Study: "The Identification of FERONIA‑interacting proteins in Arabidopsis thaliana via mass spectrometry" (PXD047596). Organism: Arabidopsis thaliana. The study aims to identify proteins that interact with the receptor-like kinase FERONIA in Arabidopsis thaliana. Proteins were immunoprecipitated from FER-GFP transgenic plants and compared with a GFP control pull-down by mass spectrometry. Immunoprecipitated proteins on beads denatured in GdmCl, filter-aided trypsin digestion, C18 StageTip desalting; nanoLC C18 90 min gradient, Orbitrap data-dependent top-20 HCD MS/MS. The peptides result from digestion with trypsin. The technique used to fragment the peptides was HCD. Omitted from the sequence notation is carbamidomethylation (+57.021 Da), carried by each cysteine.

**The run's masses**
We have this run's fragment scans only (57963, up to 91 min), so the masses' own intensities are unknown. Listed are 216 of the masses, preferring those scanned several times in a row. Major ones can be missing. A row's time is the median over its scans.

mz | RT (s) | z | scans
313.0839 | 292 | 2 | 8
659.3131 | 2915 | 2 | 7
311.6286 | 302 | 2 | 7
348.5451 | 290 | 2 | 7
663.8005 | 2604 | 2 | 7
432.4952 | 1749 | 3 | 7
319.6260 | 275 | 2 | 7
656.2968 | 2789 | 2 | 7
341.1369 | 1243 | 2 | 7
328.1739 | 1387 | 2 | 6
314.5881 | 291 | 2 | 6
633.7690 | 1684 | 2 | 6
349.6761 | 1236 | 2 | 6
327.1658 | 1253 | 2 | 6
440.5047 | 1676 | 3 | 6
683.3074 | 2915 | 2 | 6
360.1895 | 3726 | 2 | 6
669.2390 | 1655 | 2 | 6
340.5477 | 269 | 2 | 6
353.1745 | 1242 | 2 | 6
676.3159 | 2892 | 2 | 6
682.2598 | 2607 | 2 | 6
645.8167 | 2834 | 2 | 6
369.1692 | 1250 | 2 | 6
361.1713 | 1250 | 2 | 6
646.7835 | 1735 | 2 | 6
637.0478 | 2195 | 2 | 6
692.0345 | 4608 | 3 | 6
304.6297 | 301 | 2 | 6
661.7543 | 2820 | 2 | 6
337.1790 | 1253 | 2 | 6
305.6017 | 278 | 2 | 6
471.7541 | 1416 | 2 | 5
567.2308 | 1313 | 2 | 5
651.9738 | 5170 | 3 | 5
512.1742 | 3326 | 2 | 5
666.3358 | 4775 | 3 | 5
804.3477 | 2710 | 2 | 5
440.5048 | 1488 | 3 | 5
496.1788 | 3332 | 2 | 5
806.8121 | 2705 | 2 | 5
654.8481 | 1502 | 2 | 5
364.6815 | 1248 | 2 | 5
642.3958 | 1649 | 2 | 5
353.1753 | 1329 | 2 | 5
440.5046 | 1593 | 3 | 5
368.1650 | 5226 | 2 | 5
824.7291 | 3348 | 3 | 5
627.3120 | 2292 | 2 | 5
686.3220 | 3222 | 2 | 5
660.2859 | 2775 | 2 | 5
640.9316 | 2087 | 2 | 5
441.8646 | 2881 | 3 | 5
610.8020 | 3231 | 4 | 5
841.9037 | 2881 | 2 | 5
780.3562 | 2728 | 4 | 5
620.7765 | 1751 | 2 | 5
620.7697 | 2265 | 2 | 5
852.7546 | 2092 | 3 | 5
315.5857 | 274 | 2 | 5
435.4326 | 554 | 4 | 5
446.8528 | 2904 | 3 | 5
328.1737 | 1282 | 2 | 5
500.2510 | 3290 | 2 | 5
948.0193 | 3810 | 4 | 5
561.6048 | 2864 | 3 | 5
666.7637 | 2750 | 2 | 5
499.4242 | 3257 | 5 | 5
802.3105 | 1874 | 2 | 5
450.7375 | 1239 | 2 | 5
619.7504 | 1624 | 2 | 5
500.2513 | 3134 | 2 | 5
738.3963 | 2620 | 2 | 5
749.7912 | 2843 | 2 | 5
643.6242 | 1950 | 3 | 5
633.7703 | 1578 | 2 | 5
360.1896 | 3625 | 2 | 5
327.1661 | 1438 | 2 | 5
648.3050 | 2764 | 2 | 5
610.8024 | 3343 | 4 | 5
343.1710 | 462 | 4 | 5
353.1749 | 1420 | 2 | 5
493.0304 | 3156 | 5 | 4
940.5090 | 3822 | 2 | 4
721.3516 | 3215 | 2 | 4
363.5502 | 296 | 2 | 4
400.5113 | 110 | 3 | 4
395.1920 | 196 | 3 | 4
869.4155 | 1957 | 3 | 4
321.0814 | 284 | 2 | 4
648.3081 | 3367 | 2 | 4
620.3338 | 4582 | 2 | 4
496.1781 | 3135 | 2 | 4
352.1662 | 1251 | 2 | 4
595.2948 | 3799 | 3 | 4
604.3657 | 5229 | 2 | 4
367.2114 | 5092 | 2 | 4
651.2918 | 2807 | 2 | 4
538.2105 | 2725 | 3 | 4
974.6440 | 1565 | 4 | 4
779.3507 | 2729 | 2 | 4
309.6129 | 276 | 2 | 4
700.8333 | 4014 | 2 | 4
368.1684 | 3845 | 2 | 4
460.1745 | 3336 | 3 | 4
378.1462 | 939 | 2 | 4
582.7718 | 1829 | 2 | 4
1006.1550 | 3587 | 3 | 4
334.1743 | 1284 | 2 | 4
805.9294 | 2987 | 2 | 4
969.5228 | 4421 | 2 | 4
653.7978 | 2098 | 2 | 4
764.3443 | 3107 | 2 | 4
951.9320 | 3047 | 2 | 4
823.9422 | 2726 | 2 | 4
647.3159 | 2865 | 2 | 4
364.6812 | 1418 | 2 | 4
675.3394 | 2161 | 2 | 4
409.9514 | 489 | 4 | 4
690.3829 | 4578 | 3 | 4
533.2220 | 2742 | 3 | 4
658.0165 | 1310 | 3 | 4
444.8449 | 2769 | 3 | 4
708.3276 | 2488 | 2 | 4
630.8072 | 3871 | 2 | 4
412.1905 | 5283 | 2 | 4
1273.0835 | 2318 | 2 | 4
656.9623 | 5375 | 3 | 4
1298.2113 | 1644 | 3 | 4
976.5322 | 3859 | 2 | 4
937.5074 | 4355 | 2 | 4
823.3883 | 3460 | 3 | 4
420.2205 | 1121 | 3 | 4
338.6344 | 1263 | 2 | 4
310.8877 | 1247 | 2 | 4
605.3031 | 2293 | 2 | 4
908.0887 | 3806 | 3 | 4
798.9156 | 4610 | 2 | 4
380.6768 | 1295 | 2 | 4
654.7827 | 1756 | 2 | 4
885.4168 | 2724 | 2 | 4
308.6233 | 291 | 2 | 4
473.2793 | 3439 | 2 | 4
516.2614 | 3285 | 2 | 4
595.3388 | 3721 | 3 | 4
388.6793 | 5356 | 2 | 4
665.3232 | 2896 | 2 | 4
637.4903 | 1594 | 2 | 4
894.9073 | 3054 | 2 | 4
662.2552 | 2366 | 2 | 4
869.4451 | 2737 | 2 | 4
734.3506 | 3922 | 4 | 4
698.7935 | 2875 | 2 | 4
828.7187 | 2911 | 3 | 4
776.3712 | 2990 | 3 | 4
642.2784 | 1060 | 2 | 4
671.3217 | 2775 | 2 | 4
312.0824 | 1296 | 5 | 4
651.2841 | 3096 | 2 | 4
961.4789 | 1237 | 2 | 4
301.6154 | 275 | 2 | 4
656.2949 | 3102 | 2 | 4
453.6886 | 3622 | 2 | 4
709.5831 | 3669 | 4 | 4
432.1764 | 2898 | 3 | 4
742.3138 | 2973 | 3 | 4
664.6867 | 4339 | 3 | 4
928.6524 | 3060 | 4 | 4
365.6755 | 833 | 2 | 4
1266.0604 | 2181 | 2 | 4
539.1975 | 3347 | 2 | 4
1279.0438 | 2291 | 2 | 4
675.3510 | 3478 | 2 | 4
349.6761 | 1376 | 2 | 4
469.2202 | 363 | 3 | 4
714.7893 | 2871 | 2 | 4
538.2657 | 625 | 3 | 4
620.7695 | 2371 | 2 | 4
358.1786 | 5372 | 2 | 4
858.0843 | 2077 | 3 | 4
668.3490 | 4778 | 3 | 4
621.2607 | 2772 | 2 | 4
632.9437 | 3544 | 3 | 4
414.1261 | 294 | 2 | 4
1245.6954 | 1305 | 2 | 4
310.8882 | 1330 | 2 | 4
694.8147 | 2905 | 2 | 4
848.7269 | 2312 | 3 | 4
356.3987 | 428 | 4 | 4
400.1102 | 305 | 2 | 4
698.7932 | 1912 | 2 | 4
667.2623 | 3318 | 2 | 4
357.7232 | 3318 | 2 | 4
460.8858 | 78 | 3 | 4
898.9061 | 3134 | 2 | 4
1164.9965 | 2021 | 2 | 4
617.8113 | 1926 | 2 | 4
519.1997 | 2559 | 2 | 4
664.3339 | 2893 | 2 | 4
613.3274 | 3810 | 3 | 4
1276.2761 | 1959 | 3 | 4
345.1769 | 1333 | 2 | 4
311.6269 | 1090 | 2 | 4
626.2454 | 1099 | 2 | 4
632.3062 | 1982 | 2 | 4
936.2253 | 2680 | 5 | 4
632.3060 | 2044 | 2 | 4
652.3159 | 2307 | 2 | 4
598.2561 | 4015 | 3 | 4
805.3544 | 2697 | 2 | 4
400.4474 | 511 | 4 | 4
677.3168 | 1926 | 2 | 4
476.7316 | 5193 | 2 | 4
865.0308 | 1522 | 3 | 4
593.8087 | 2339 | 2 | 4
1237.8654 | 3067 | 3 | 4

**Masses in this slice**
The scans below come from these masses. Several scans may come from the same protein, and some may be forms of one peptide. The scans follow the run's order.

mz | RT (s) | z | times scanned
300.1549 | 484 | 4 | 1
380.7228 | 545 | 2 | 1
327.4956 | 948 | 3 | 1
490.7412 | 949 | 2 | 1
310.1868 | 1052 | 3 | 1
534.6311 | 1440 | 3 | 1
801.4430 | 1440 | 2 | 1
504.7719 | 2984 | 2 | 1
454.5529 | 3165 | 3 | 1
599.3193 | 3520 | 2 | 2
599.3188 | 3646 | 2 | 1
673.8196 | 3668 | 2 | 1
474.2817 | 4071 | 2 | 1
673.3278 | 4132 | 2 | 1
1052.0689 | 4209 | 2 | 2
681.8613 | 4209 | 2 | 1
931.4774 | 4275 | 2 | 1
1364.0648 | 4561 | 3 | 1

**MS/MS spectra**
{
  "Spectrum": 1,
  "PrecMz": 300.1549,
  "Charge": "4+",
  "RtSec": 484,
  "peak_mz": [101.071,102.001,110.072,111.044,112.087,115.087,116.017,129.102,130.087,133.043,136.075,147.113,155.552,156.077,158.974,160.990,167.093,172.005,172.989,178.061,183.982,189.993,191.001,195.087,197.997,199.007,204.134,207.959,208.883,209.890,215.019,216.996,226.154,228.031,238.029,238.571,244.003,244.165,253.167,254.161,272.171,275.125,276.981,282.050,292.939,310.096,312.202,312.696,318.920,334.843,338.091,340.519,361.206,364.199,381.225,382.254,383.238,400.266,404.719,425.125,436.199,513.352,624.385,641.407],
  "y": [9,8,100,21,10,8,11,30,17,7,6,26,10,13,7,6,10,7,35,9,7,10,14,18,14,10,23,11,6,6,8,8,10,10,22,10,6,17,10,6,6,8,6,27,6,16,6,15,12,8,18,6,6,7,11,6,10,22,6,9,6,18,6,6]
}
Interpreted peaks:
147.113,y1
244.165,y2
400.266,y3
513.352,y4
641.407,y5
178.061,b3^2
129.102,y1-H2O
130.087,y1-NH3
226.154,y2-H2O
382.254,y3-H2O
383.238,y3-NH3
624.385,y5-NH3
312.696,y5-NH3^2
133.043,a1
101.071,Q immonium
110.072,H immonium
112.087,R-NH3 immonium
Rank 1: CGHSNQLRPK selected as M+1 (99%)
From: Ubiquitin-ribosomal protein eL40z fusion protein (RPL40A, B9DHA6)

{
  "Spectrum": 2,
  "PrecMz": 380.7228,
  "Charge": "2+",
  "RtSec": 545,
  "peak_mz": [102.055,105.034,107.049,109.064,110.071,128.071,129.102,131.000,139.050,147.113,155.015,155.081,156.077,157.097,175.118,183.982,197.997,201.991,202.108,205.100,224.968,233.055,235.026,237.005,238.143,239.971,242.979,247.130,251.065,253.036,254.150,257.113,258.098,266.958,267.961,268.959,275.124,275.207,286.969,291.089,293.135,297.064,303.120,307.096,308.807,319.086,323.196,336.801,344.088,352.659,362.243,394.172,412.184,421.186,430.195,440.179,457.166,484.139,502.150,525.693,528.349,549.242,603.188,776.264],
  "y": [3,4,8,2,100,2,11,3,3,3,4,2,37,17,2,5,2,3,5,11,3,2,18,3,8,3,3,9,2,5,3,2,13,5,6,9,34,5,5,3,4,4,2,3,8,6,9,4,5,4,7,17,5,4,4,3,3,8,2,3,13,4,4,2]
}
Interpreted peaks:
147.113,y1
275.207,y2
528.349,y5
129.102,y1-H2O
205.100,a2
Rank 1: TMGPVKK (90%)
From: Heat shock 70 kDa protein BIP1 (BIP1, Q9LKR3) (or a close relative)

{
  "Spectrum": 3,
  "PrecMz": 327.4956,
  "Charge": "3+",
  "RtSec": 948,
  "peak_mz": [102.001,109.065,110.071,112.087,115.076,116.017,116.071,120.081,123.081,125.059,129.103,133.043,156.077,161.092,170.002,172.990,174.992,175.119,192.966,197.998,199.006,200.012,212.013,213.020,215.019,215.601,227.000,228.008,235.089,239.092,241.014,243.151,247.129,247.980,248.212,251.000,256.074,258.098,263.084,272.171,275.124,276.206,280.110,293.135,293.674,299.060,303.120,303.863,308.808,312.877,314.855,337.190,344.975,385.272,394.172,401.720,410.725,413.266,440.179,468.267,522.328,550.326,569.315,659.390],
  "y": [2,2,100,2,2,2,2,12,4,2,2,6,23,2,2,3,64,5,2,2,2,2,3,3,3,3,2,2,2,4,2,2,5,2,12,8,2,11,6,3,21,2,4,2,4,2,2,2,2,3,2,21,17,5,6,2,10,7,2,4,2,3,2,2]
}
Interpreted peaks:
175.119,y1
272.171,y2
243.151,y4^2
293.674,y5^2
337.190,y6^2
410.725,y7^2
468.267,y4-NH3
569.315,y5-NH3
401.720,y7-H2O^2
133.043,a1
280.110,a2
112.087,R-NH3 immonium
120.081,F immonium
Rank 1: CFSTGRPR (99%)
From: Small ribosomal subunit protein uS14c (rps14, P56804)

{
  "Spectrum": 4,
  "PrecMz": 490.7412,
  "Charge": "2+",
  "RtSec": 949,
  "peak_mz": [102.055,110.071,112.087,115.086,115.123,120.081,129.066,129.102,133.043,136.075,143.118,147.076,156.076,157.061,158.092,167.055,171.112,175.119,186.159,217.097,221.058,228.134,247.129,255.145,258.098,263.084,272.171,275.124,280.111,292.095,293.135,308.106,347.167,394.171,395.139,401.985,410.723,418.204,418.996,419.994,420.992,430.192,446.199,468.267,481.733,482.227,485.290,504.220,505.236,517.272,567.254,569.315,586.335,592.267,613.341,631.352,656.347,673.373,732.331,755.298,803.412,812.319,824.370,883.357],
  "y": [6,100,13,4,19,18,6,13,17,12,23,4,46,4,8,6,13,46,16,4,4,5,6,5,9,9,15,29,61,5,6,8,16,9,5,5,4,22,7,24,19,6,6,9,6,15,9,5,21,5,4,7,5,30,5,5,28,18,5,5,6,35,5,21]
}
Same neutral mass as scan 3, in a different charge state and at about the same time. Shared peaks include that scan's y1, y2 and y7^2.
Interpreted peaks:
175.119,y1
272.171,y2
485.290,y4
586.335,y5
673.373,y6
410.723,y7^2
308.106,b2
395.139,b3
158.092,y1-NH3
255.145,y2-NH3
468.267,y4-NH3
569.315,y5-NH3
656.347,y6-NH3
803.412,y7-NH3
133.043,a1
280.111,a2
481.733,parent-H2O^2
482.227,parent-NH3^2
112.087,R-NH3 immonium
120.081,F immonium
Rank 1: CFSTGRPR (99%)
From: Small ribosomal subunit protein uS14c (rps14, P56804)

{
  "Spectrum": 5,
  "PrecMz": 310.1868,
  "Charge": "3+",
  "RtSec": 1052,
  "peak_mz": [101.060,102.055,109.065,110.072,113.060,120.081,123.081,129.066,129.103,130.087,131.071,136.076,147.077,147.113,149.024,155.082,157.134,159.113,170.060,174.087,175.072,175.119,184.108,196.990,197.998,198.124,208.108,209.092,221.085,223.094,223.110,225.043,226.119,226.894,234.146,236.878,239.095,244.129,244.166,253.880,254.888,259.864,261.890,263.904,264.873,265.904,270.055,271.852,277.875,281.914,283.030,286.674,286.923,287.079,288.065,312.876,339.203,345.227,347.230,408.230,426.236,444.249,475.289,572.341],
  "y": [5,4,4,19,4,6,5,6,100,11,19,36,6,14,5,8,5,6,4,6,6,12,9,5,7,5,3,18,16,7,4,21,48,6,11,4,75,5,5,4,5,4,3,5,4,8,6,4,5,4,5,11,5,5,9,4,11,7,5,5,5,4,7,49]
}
Interpreted peaks:
147.113,y1
234.146,y2
347.230,y3
475.289,y5
572.341,y6
286.674,y6^2
129.103,y1-H2O
130.087,y1-NH3
339.203,b3-H2O
Rank 1: IDKPGALSK (99%)
From: ADP-ribosylation factor-like protein 8a (ARL8A, Q8VY57) (or a close relative)

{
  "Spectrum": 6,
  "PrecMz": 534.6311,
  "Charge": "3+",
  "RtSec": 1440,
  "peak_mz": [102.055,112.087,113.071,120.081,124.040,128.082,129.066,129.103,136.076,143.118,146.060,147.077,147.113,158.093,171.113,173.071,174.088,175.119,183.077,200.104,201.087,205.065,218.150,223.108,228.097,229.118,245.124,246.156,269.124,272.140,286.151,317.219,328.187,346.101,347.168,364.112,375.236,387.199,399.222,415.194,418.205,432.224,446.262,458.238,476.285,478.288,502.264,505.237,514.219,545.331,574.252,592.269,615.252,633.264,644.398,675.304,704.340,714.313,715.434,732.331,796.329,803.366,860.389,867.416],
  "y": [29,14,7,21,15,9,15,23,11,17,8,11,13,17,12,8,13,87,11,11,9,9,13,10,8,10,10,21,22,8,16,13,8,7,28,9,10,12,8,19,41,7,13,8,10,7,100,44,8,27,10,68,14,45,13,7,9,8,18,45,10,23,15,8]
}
Interpreted peaks:
147.113,y1
218.150,y2
317.219,y3
446.262,y4
545.331,y5
644.398,y6
715.434,y7
129.103,b2^2
102.055,E immonium
Rank 1: KKAEAETEAVVEVAK (90%)
From: Probable nucleolar protein 5-2 (NOP5-2, Q9MAB3)

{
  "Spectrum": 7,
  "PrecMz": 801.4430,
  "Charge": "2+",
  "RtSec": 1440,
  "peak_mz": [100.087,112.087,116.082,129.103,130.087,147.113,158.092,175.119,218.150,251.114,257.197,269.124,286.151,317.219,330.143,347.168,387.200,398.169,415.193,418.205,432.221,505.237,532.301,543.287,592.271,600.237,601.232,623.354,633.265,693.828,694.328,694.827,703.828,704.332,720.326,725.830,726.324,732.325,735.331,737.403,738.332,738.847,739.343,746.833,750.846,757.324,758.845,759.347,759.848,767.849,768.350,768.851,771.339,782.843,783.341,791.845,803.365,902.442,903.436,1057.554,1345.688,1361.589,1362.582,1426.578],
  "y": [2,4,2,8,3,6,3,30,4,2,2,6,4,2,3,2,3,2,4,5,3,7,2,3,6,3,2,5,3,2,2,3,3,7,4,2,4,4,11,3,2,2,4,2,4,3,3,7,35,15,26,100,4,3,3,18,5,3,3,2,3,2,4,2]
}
The same neutral mass as scan 6, at another charge and at about the same time. The peaks in common include scan 6's y1, y2 and y3.
Interpreted peaks:
147.113,y1
218.150,y2
317.219,y3
1345.688,y13
257.197,b2
1057.554,b10
129.103,y1-H2O
130.087,y1-NH3
Rank 1: KKAEAETEAVVEVAK (90%)
From: Probable nucleolar protein 5-2 (NOP5-2, Q9MAB3)

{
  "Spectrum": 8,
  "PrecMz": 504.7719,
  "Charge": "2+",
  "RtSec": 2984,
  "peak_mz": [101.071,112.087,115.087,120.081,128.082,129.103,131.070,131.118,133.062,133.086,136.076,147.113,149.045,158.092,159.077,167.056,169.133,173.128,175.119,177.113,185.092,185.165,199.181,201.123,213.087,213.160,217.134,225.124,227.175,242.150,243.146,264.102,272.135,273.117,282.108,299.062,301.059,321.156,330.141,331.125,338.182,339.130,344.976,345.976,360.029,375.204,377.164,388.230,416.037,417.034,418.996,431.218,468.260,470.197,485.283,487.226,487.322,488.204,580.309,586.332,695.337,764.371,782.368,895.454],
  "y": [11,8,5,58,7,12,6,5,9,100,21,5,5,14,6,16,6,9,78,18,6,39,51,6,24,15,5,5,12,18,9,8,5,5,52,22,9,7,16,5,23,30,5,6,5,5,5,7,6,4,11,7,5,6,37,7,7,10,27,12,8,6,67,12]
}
Interpreted peaks:
175.119,y1
338.182,y2
580.309,y4
695.337,y5
782.368,y6
895.454,y7
227.175,b2
158.092,y1-NH3
321.156,y2-NH3
199.181,a2
112.087,R-NH3 immonium
136.076,Y immonium
Rank 1: LLSDLEYR (99%)
From: UPF0603 protein At1g54780, chloroplastic (At1g54780, Q9ZVL6)

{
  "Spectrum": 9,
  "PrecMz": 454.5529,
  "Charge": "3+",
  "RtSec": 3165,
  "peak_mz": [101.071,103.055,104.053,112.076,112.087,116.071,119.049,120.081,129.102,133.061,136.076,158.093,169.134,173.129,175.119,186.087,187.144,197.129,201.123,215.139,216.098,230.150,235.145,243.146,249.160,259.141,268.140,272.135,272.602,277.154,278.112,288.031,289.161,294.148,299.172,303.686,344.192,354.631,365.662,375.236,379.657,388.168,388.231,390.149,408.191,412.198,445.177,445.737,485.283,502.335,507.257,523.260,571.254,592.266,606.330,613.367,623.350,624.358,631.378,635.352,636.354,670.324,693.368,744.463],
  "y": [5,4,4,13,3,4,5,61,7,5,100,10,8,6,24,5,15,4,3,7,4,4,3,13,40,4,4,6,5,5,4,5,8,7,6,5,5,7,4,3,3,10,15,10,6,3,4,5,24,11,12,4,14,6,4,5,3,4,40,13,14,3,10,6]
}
Interpreted peaks:
294.148,y2
408.191,y3
571.254,y4
670.324,y5
186.087,b2
299.172,b3
129.102,y1-H2O
230.150,y2-CH4SO
344.192,y3-CH4SO
507.257,y4-CH4SO
158.093,a2
104.053,M immonium
136.076,Y immonium
Rank 1: NALETYVYNM[Oxidation]K (99%)
From: Heat shock 70 kDa protein BIP1 (BIP1, Q9LKR3) (or a close relative)

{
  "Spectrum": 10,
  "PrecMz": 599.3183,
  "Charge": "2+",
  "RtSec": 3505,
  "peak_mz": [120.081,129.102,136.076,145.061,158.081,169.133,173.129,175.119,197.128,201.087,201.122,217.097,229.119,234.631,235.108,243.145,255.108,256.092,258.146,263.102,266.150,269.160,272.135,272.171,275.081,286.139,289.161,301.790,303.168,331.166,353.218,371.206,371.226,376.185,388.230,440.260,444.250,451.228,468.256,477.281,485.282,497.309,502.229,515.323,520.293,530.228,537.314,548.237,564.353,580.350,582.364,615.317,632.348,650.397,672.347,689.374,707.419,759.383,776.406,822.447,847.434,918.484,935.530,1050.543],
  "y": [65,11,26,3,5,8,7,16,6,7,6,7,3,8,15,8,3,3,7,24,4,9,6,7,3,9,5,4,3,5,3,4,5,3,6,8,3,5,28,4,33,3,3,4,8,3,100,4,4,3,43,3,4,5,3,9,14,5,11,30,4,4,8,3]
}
Interpreted peaks:
175.119,y1
272.171,y2
440.260,y4
537.314,y5
269.160,y5^2
650.397,y6
707.419,y7
822.447,y8
935.530,y9
263.102,b2
376.185,b3
548.237,b5
520.293,y5-NH3
530.228,b5-H2O
235.108,a2
201.122,internal-DL-CO
229.119,internal-DL
266.150,internal-PPA
286.139,internal-LN[Deamidated]G
120.081,F immonium
Rank 1: FDLN[Deamidated]GIPPAPR (99%)
From: Heat shock 70 kDa protein BIP1 (BIP1, Q9LKR3)

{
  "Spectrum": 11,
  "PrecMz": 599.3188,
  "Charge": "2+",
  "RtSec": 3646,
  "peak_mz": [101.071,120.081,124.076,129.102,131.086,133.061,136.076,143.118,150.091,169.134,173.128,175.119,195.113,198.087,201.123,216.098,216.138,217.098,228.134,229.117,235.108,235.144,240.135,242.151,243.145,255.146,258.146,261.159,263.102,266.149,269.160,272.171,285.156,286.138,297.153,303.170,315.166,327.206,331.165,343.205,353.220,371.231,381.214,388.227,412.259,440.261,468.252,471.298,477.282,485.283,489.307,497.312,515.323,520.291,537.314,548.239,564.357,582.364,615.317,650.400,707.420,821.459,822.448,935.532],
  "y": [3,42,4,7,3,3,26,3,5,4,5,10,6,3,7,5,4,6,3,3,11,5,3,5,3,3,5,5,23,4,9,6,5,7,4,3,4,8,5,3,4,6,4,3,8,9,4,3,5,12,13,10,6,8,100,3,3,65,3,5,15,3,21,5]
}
Same precursor as scan 10, but 2 min later. The peaks in common include that scan's y2, y4, y5, y5^2, y6, y7, y8 and y9.
Interpreted peaks:
175.119,y1
272.171,y2
343.205,y3
440.261,y4
537.314,y5
269.160,y5^2
650.400,y6
707.420,y7
822.448,y8
935.532,y9
263.102,b2
548.239,b5
255.146,y2-NH3
520.291,y5-NH3
235.108,a2
195.113,internal-PP
201.123,internal-DL-CO
229.117,internal-DL
266.149,internal-PPA
286.138,internal-LN[Deamidated]G
120.081,F immonium
Rank 1: FDLN[Deamidated]GIPPAPR (99%)
From: Heat shock 70 kDa protein BIP1 (BIP1, Q9LKR3)

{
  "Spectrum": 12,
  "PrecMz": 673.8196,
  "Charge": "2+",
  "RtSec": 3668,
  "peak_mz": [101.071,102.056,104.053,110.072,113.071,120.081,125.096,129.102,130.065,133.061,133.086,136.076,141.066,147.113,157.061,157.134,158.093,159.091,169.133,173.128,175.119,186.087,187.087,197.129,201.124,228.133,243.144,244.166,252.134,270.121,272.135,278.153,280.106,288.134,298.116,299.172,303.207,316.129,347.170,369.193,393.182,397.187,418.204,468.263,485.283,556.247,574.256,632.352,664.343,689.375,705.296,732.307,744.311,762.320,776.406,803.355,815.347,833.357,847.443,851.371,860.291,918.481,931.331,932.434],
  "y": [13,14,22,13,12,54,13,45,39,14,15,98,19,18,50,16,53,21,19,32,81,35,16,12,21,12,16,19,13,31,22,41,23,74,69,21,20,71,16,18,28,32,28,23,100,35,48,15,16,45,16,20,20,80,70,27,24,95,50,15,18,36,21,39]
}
Relative to scan 9, this peptide measures about 15.01 Da lighter. The peaks in common include that scan's b2 and b3. Shifted by that mass: scan 9's y3 to 393.182, y4 to 556.247.
Interpreted peaks:
147.113,y1
278.153,y2
393.182,y3
556.247,y4
186.087,b2
299.172,b3
129.102,y1-H2O
158.093,a2
102.056,E immonium
104.053,M immonium
136.076,Y immonium
Rank 1: NALETYVYN[Deamidated]MK (80%); or something unlisted (20%)
From: Heat shock 70 kDa protein BIP1 (BIP1, Q9LKR3) (or a close relative), if the peptide is right

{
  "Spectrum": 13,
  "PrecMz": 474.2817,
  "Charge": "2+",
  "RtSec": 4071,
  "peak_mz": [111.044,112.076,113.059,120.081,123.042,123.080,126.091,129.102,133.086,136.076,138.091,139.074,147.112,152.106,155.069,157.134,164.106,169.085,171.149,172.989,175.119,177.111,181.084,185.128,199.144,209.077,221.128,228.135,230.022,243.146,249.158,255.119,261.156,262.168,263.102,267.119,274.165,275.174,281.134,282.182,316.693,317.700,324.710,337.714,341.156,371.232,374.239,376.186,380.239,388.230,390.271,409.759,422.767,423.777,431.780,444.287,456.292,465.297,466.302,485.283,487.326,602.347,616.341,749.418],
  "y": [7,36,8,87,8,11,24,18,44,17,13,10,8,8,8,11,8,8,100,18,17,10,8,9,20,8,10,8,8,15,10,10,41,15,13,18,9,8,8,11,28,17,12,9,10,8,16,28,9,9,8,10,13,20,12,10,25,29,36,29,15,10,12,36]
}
Interpreted peaks:
147.112,y1
261.156,y2
374.239,y3
487.326,y4
602.347,y5
749.418,y6
199.144,b2
129.102,y1-H2O
243.146,y2-H2O
171.149,a2
376.186,internal-FDL
120.081,F immonium
Rank 1: VVFDLLNK (99%)
From: Calnexin homolog 1 (CNX1, P29402)

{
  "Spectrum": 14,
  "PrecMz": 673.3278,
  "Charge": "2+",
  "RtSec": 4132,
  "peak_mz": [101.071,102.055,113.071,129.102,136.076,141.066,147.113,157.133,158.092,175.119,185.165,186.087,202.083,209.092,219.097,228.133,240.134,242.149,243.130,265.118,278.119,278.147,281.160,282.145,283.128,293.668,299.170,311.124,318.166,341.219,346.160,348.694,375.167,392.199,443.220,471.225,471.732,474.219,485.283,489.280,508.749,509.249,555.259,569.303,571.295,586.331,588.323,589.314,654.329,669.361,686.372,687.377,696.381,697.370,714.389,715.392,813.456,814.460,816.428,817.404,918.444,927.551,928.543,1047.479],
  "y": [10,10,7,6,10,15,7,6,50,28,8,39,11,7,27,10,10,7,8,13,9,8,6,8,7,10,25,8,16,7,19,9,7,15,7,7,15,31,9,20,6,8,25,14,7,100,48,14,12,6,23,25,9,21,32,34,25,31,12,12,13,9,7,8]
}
Relative to scan 9, the neutral mass is about 16.00 Da lighter. Recurring here: scan 9's b2 and b3. Shifted by that mass: scan 9's y3 to 392.199, y4 to 555.259, y5 to 654.329.
Interpreted peaks:
147.113,y1
392.199,y3
555.259,y4
654.329,y5
918.444,y7
1047.479,y8
186.087,b2
299.170,b3
129.102,y1-H2O
375.167,y3-NH3
281.160,b3-H2O
282.145,b3-NH3
158.092,a2
102.055,E immonium
136.076,Y immonium
Rank 1: NALETYVYNMK (99%)
From: Heat shock 70 kDa protein BIP1 (BIP1, Q9LKR3) (or a close relative)

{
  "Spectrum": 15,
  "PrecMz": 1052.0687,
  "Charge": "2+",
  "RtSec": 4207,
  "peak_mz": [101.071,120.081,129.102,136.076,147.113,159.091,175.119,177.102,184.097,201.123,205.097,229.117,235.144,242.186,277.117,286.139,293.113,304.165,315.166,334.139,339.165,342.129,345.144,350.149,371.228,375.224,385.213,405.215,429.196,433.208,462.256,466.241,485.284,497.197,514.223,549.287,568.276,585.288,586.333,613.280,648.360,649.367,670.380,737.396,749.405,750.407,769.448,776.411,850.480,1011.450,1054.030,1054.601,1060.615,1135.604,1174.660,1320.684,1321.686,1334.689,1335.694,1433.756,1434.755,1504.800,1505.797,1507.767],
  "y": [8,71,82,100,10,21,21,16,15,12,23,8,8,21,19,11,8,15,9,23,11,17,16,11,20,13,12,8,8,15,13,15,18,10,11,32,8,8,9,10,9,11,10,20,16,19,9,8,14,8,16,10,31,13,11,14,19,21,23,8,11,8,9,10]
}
Interpreted peaks:
175.119,y1
466.241,y3
737.396,y6
850.480,y7
1060.615,y9
1174.660,y10
1334.689,y11
1433.756,y12
1504.800,y13
242.186,b2
371.228,b3
670.380,b6
769.448,b7
429.196,internal-EVEA
101.071,Q immonium
136.076,Y immonium
1335.694,y11+i
1434.755,y12+i
1505.797,y13+i
Rank 1: LKEVEAVCNPIITAVYQR (99%)
From: Heat shock 70 kDa protein BIP1 (BIP1, Q9LKR3) (or a close relative)

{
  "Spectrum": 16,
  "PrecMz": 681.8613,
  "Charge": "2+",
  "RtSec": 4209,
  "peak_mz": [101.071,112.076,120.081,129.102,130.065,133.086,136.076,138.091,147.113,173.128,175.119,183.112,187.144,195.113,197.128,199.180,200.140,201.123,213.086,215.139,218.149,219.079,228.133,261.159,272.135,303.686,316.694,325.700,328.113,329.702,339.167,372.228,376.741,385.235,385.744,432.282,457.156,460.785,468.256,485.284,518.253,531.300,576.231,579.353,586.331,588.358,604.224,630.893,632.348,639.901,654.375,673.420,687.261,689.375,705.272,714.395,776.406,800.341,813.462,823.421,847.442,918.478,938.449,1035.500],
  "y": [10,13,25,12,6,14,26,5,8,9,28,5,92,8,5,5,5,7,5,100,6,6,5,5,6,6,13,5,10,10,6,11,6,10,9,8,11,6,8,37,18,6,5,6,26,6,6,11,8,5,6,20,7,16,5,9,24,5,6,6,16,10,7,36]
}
Interpreted peaks:
147.113,y1
218.149,y2
432.282,y4
579.353,y5
823.421,y7
938.449,y8
1035.500,y9
518.253,y9^2
215.139,b2
129.102,y1-H2O
200.140,y2-H2O
201.123,y2-NH3
197.128,b2-H2O
187.144,a2
328.113,internal-PDD
457.156,internal-PDDE
604.224,internal-PDDEF
705.272,internal-PDDEFT
120.081,F immonium
Rank 1: TLIPDDEFTLAK (99%)
From: Acclimation of photosynthesis to environment (APE1, A0A219HZL6)

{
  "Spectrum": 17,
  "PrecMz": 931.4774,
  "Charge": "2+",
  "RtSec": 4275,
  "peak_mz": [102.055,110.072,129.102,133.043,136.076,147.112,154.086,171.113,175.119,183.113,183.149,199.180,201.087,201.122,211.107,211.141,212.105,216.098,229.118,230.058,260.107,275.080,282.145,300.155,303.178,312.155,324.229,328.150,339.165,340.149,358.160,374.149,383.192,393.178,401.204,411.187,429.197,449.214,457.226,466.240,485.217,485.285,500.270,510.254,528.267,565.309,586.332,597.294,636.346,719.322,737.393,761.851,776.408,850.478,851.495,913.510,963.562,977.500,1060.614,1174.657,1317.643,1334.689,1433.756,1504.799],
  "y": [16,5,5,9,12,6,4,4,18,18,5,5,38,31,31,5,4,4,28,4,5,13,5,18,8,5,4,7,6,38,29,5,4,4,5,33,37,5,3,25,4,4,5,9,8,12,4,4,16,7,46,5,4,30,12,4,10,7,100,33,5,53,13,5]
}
Compared with scan 15, this peptide measures about 241.18 Da lighter. Shared peaks include scan 15's y3, y6, y7, y9, y10, y11, y12 and y13. Moved by the same mass: scan 15's b6 to 429.197 (b4 here), b7 to 528.267 (b5 here).
Interpreted peaks:
175.119,y1
303.178,y2
466.240,y3
565.309,y4
636.346,y5
737.393,y6
850.478,y7
963.562,y8
1060.614,y9
1174.657,y10
1334.689,y11
1433.756,y12
1504.799,y13
229.118,b2
358.160,b3
429.197,b4
528.267,b5
449.214,y3-NH3
211.107,b2-H2O
340.149,b3-H2O
411.187,b4-H2O
510.254,b5-H2O
102.055,a1
201.122,a2
401.204,a4
500.270,a5
171.113,internal-AV
201.087,internal-EA
260.107,internal-VC
275.080,internal-CN
282.145,internal-VEA-H2O
300.155,internal-VEA
324.229,internal-PII
374.149,internal-VCN
485.217,internal-CNPI
133.043,C(cam) immonium
136.076,Y immonium
Rank 1: EVEAVCNPIITAVYQR (99%)
From: Heat shock 70 kDa protein BIP1 (BIP1, Q9LKR3) (or a close relative)

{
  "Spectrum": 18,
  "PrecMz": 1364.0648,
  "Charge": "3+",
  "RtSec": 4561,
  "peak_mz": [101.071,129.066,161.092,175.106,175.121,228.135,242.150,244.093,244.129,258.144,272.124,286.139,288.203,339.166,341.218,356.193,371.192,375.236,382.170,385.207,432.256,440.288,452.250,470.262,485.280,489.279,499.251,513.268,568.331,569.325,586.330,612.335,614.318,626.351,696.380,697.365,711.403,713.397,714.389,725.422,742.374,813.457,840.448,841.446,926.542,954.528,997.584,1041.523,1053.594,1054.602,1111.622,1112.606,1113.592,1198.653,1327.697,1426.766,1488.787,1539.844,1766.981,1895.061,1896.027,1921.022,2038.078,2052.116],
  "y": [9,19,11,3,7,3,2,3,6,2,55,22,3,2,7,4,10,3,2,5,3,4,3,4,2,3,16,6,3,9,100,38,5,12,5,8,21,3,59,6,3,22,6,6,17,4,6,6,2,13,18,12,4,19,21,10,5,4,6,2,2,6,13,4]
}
Interpreted peaks:
175.121,y1
288.203,y2
697.365,y12^2
1426.766,y26^2
286.139,b3
385.207,b4
725.422,b7
711.403,b14^2
258.144,a3
Rank 1: DVAVRLAERGVALAVTDAALDYILAESYDPVYGARPIR selected as M+1 (60%); or something unlisted (40%)
From: Chaperone protein ClpB1 (CLPB1, P42730), if the peptide is right

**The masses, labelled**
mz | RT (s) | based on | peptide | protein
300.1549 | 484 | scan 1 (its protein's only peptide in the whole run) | CGHSNQLRPK selected as M+1 | RPL40A (rests on one peptide)
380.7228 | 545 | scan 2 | TMGPVKK | BIP1 (or a close relative)
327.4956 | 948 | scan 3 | CFSTGRPR | rps14
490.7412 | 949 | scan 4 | CFSTGRPR | rps14
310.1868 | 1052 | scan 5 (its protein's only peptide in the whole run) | IDKPGALSK | ARL8A (or a close relative) (rests on one peptide)
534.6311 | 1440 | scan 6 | KKAEAETEAVVEVAK | NOP5-2
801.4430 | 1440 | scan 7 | KKAEAETEAVVEVAK | NOP5-2
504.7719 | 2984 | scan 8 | LLSDLEYR | At1g54780
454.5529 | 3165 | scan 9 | NALETYVYNM[Oxidation]K | BIP1 (or a close relative)
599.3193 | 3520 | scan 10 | FDLN[Deamidated]GIPPAPR | BIP1
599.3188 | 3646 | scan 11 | FDLN[Deamidated]GIPPAPR | BIP1
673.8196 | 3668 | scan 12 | NALETYVYN[Deamidated]MK (uncertain) | BIP1 (or a close relative), if the peptide is right
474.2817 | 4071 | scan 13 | VVFDLLNK | CNX1
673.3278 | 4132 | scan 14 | NALETYVYNMK | BIP1 (or a close relative)
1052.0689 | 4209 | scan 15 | LKEVEAVCNPIITAVYQR | BIP1 (or a close relative)
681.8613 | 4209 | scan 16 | TLIPDDEFTLAK | APE1
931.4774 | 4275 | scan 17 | EVEAVCNPIITAVYQR | BIP1 (or a close relative)
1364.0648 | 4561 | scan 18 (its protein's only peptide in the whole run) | DVAVRLAERGVALAVTDAALDYILAESYDPVYGARPIR selected as M+1 (uncertain) | CLPB1, if the peptide is right (rests on one peptide)

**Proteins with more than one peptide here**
- Scans 2, 9, 10, 11, 14, 15 and 17: 5 peptides of Heat shock 70 kDa protein BIP1 (BIP1, Q9LKR3). These scans cover residues 344-350, 490-500, 571-581 and 628-645 of its 669 residues. 4 of the peptides could also come from a close relative. Scan 12 may belong here too.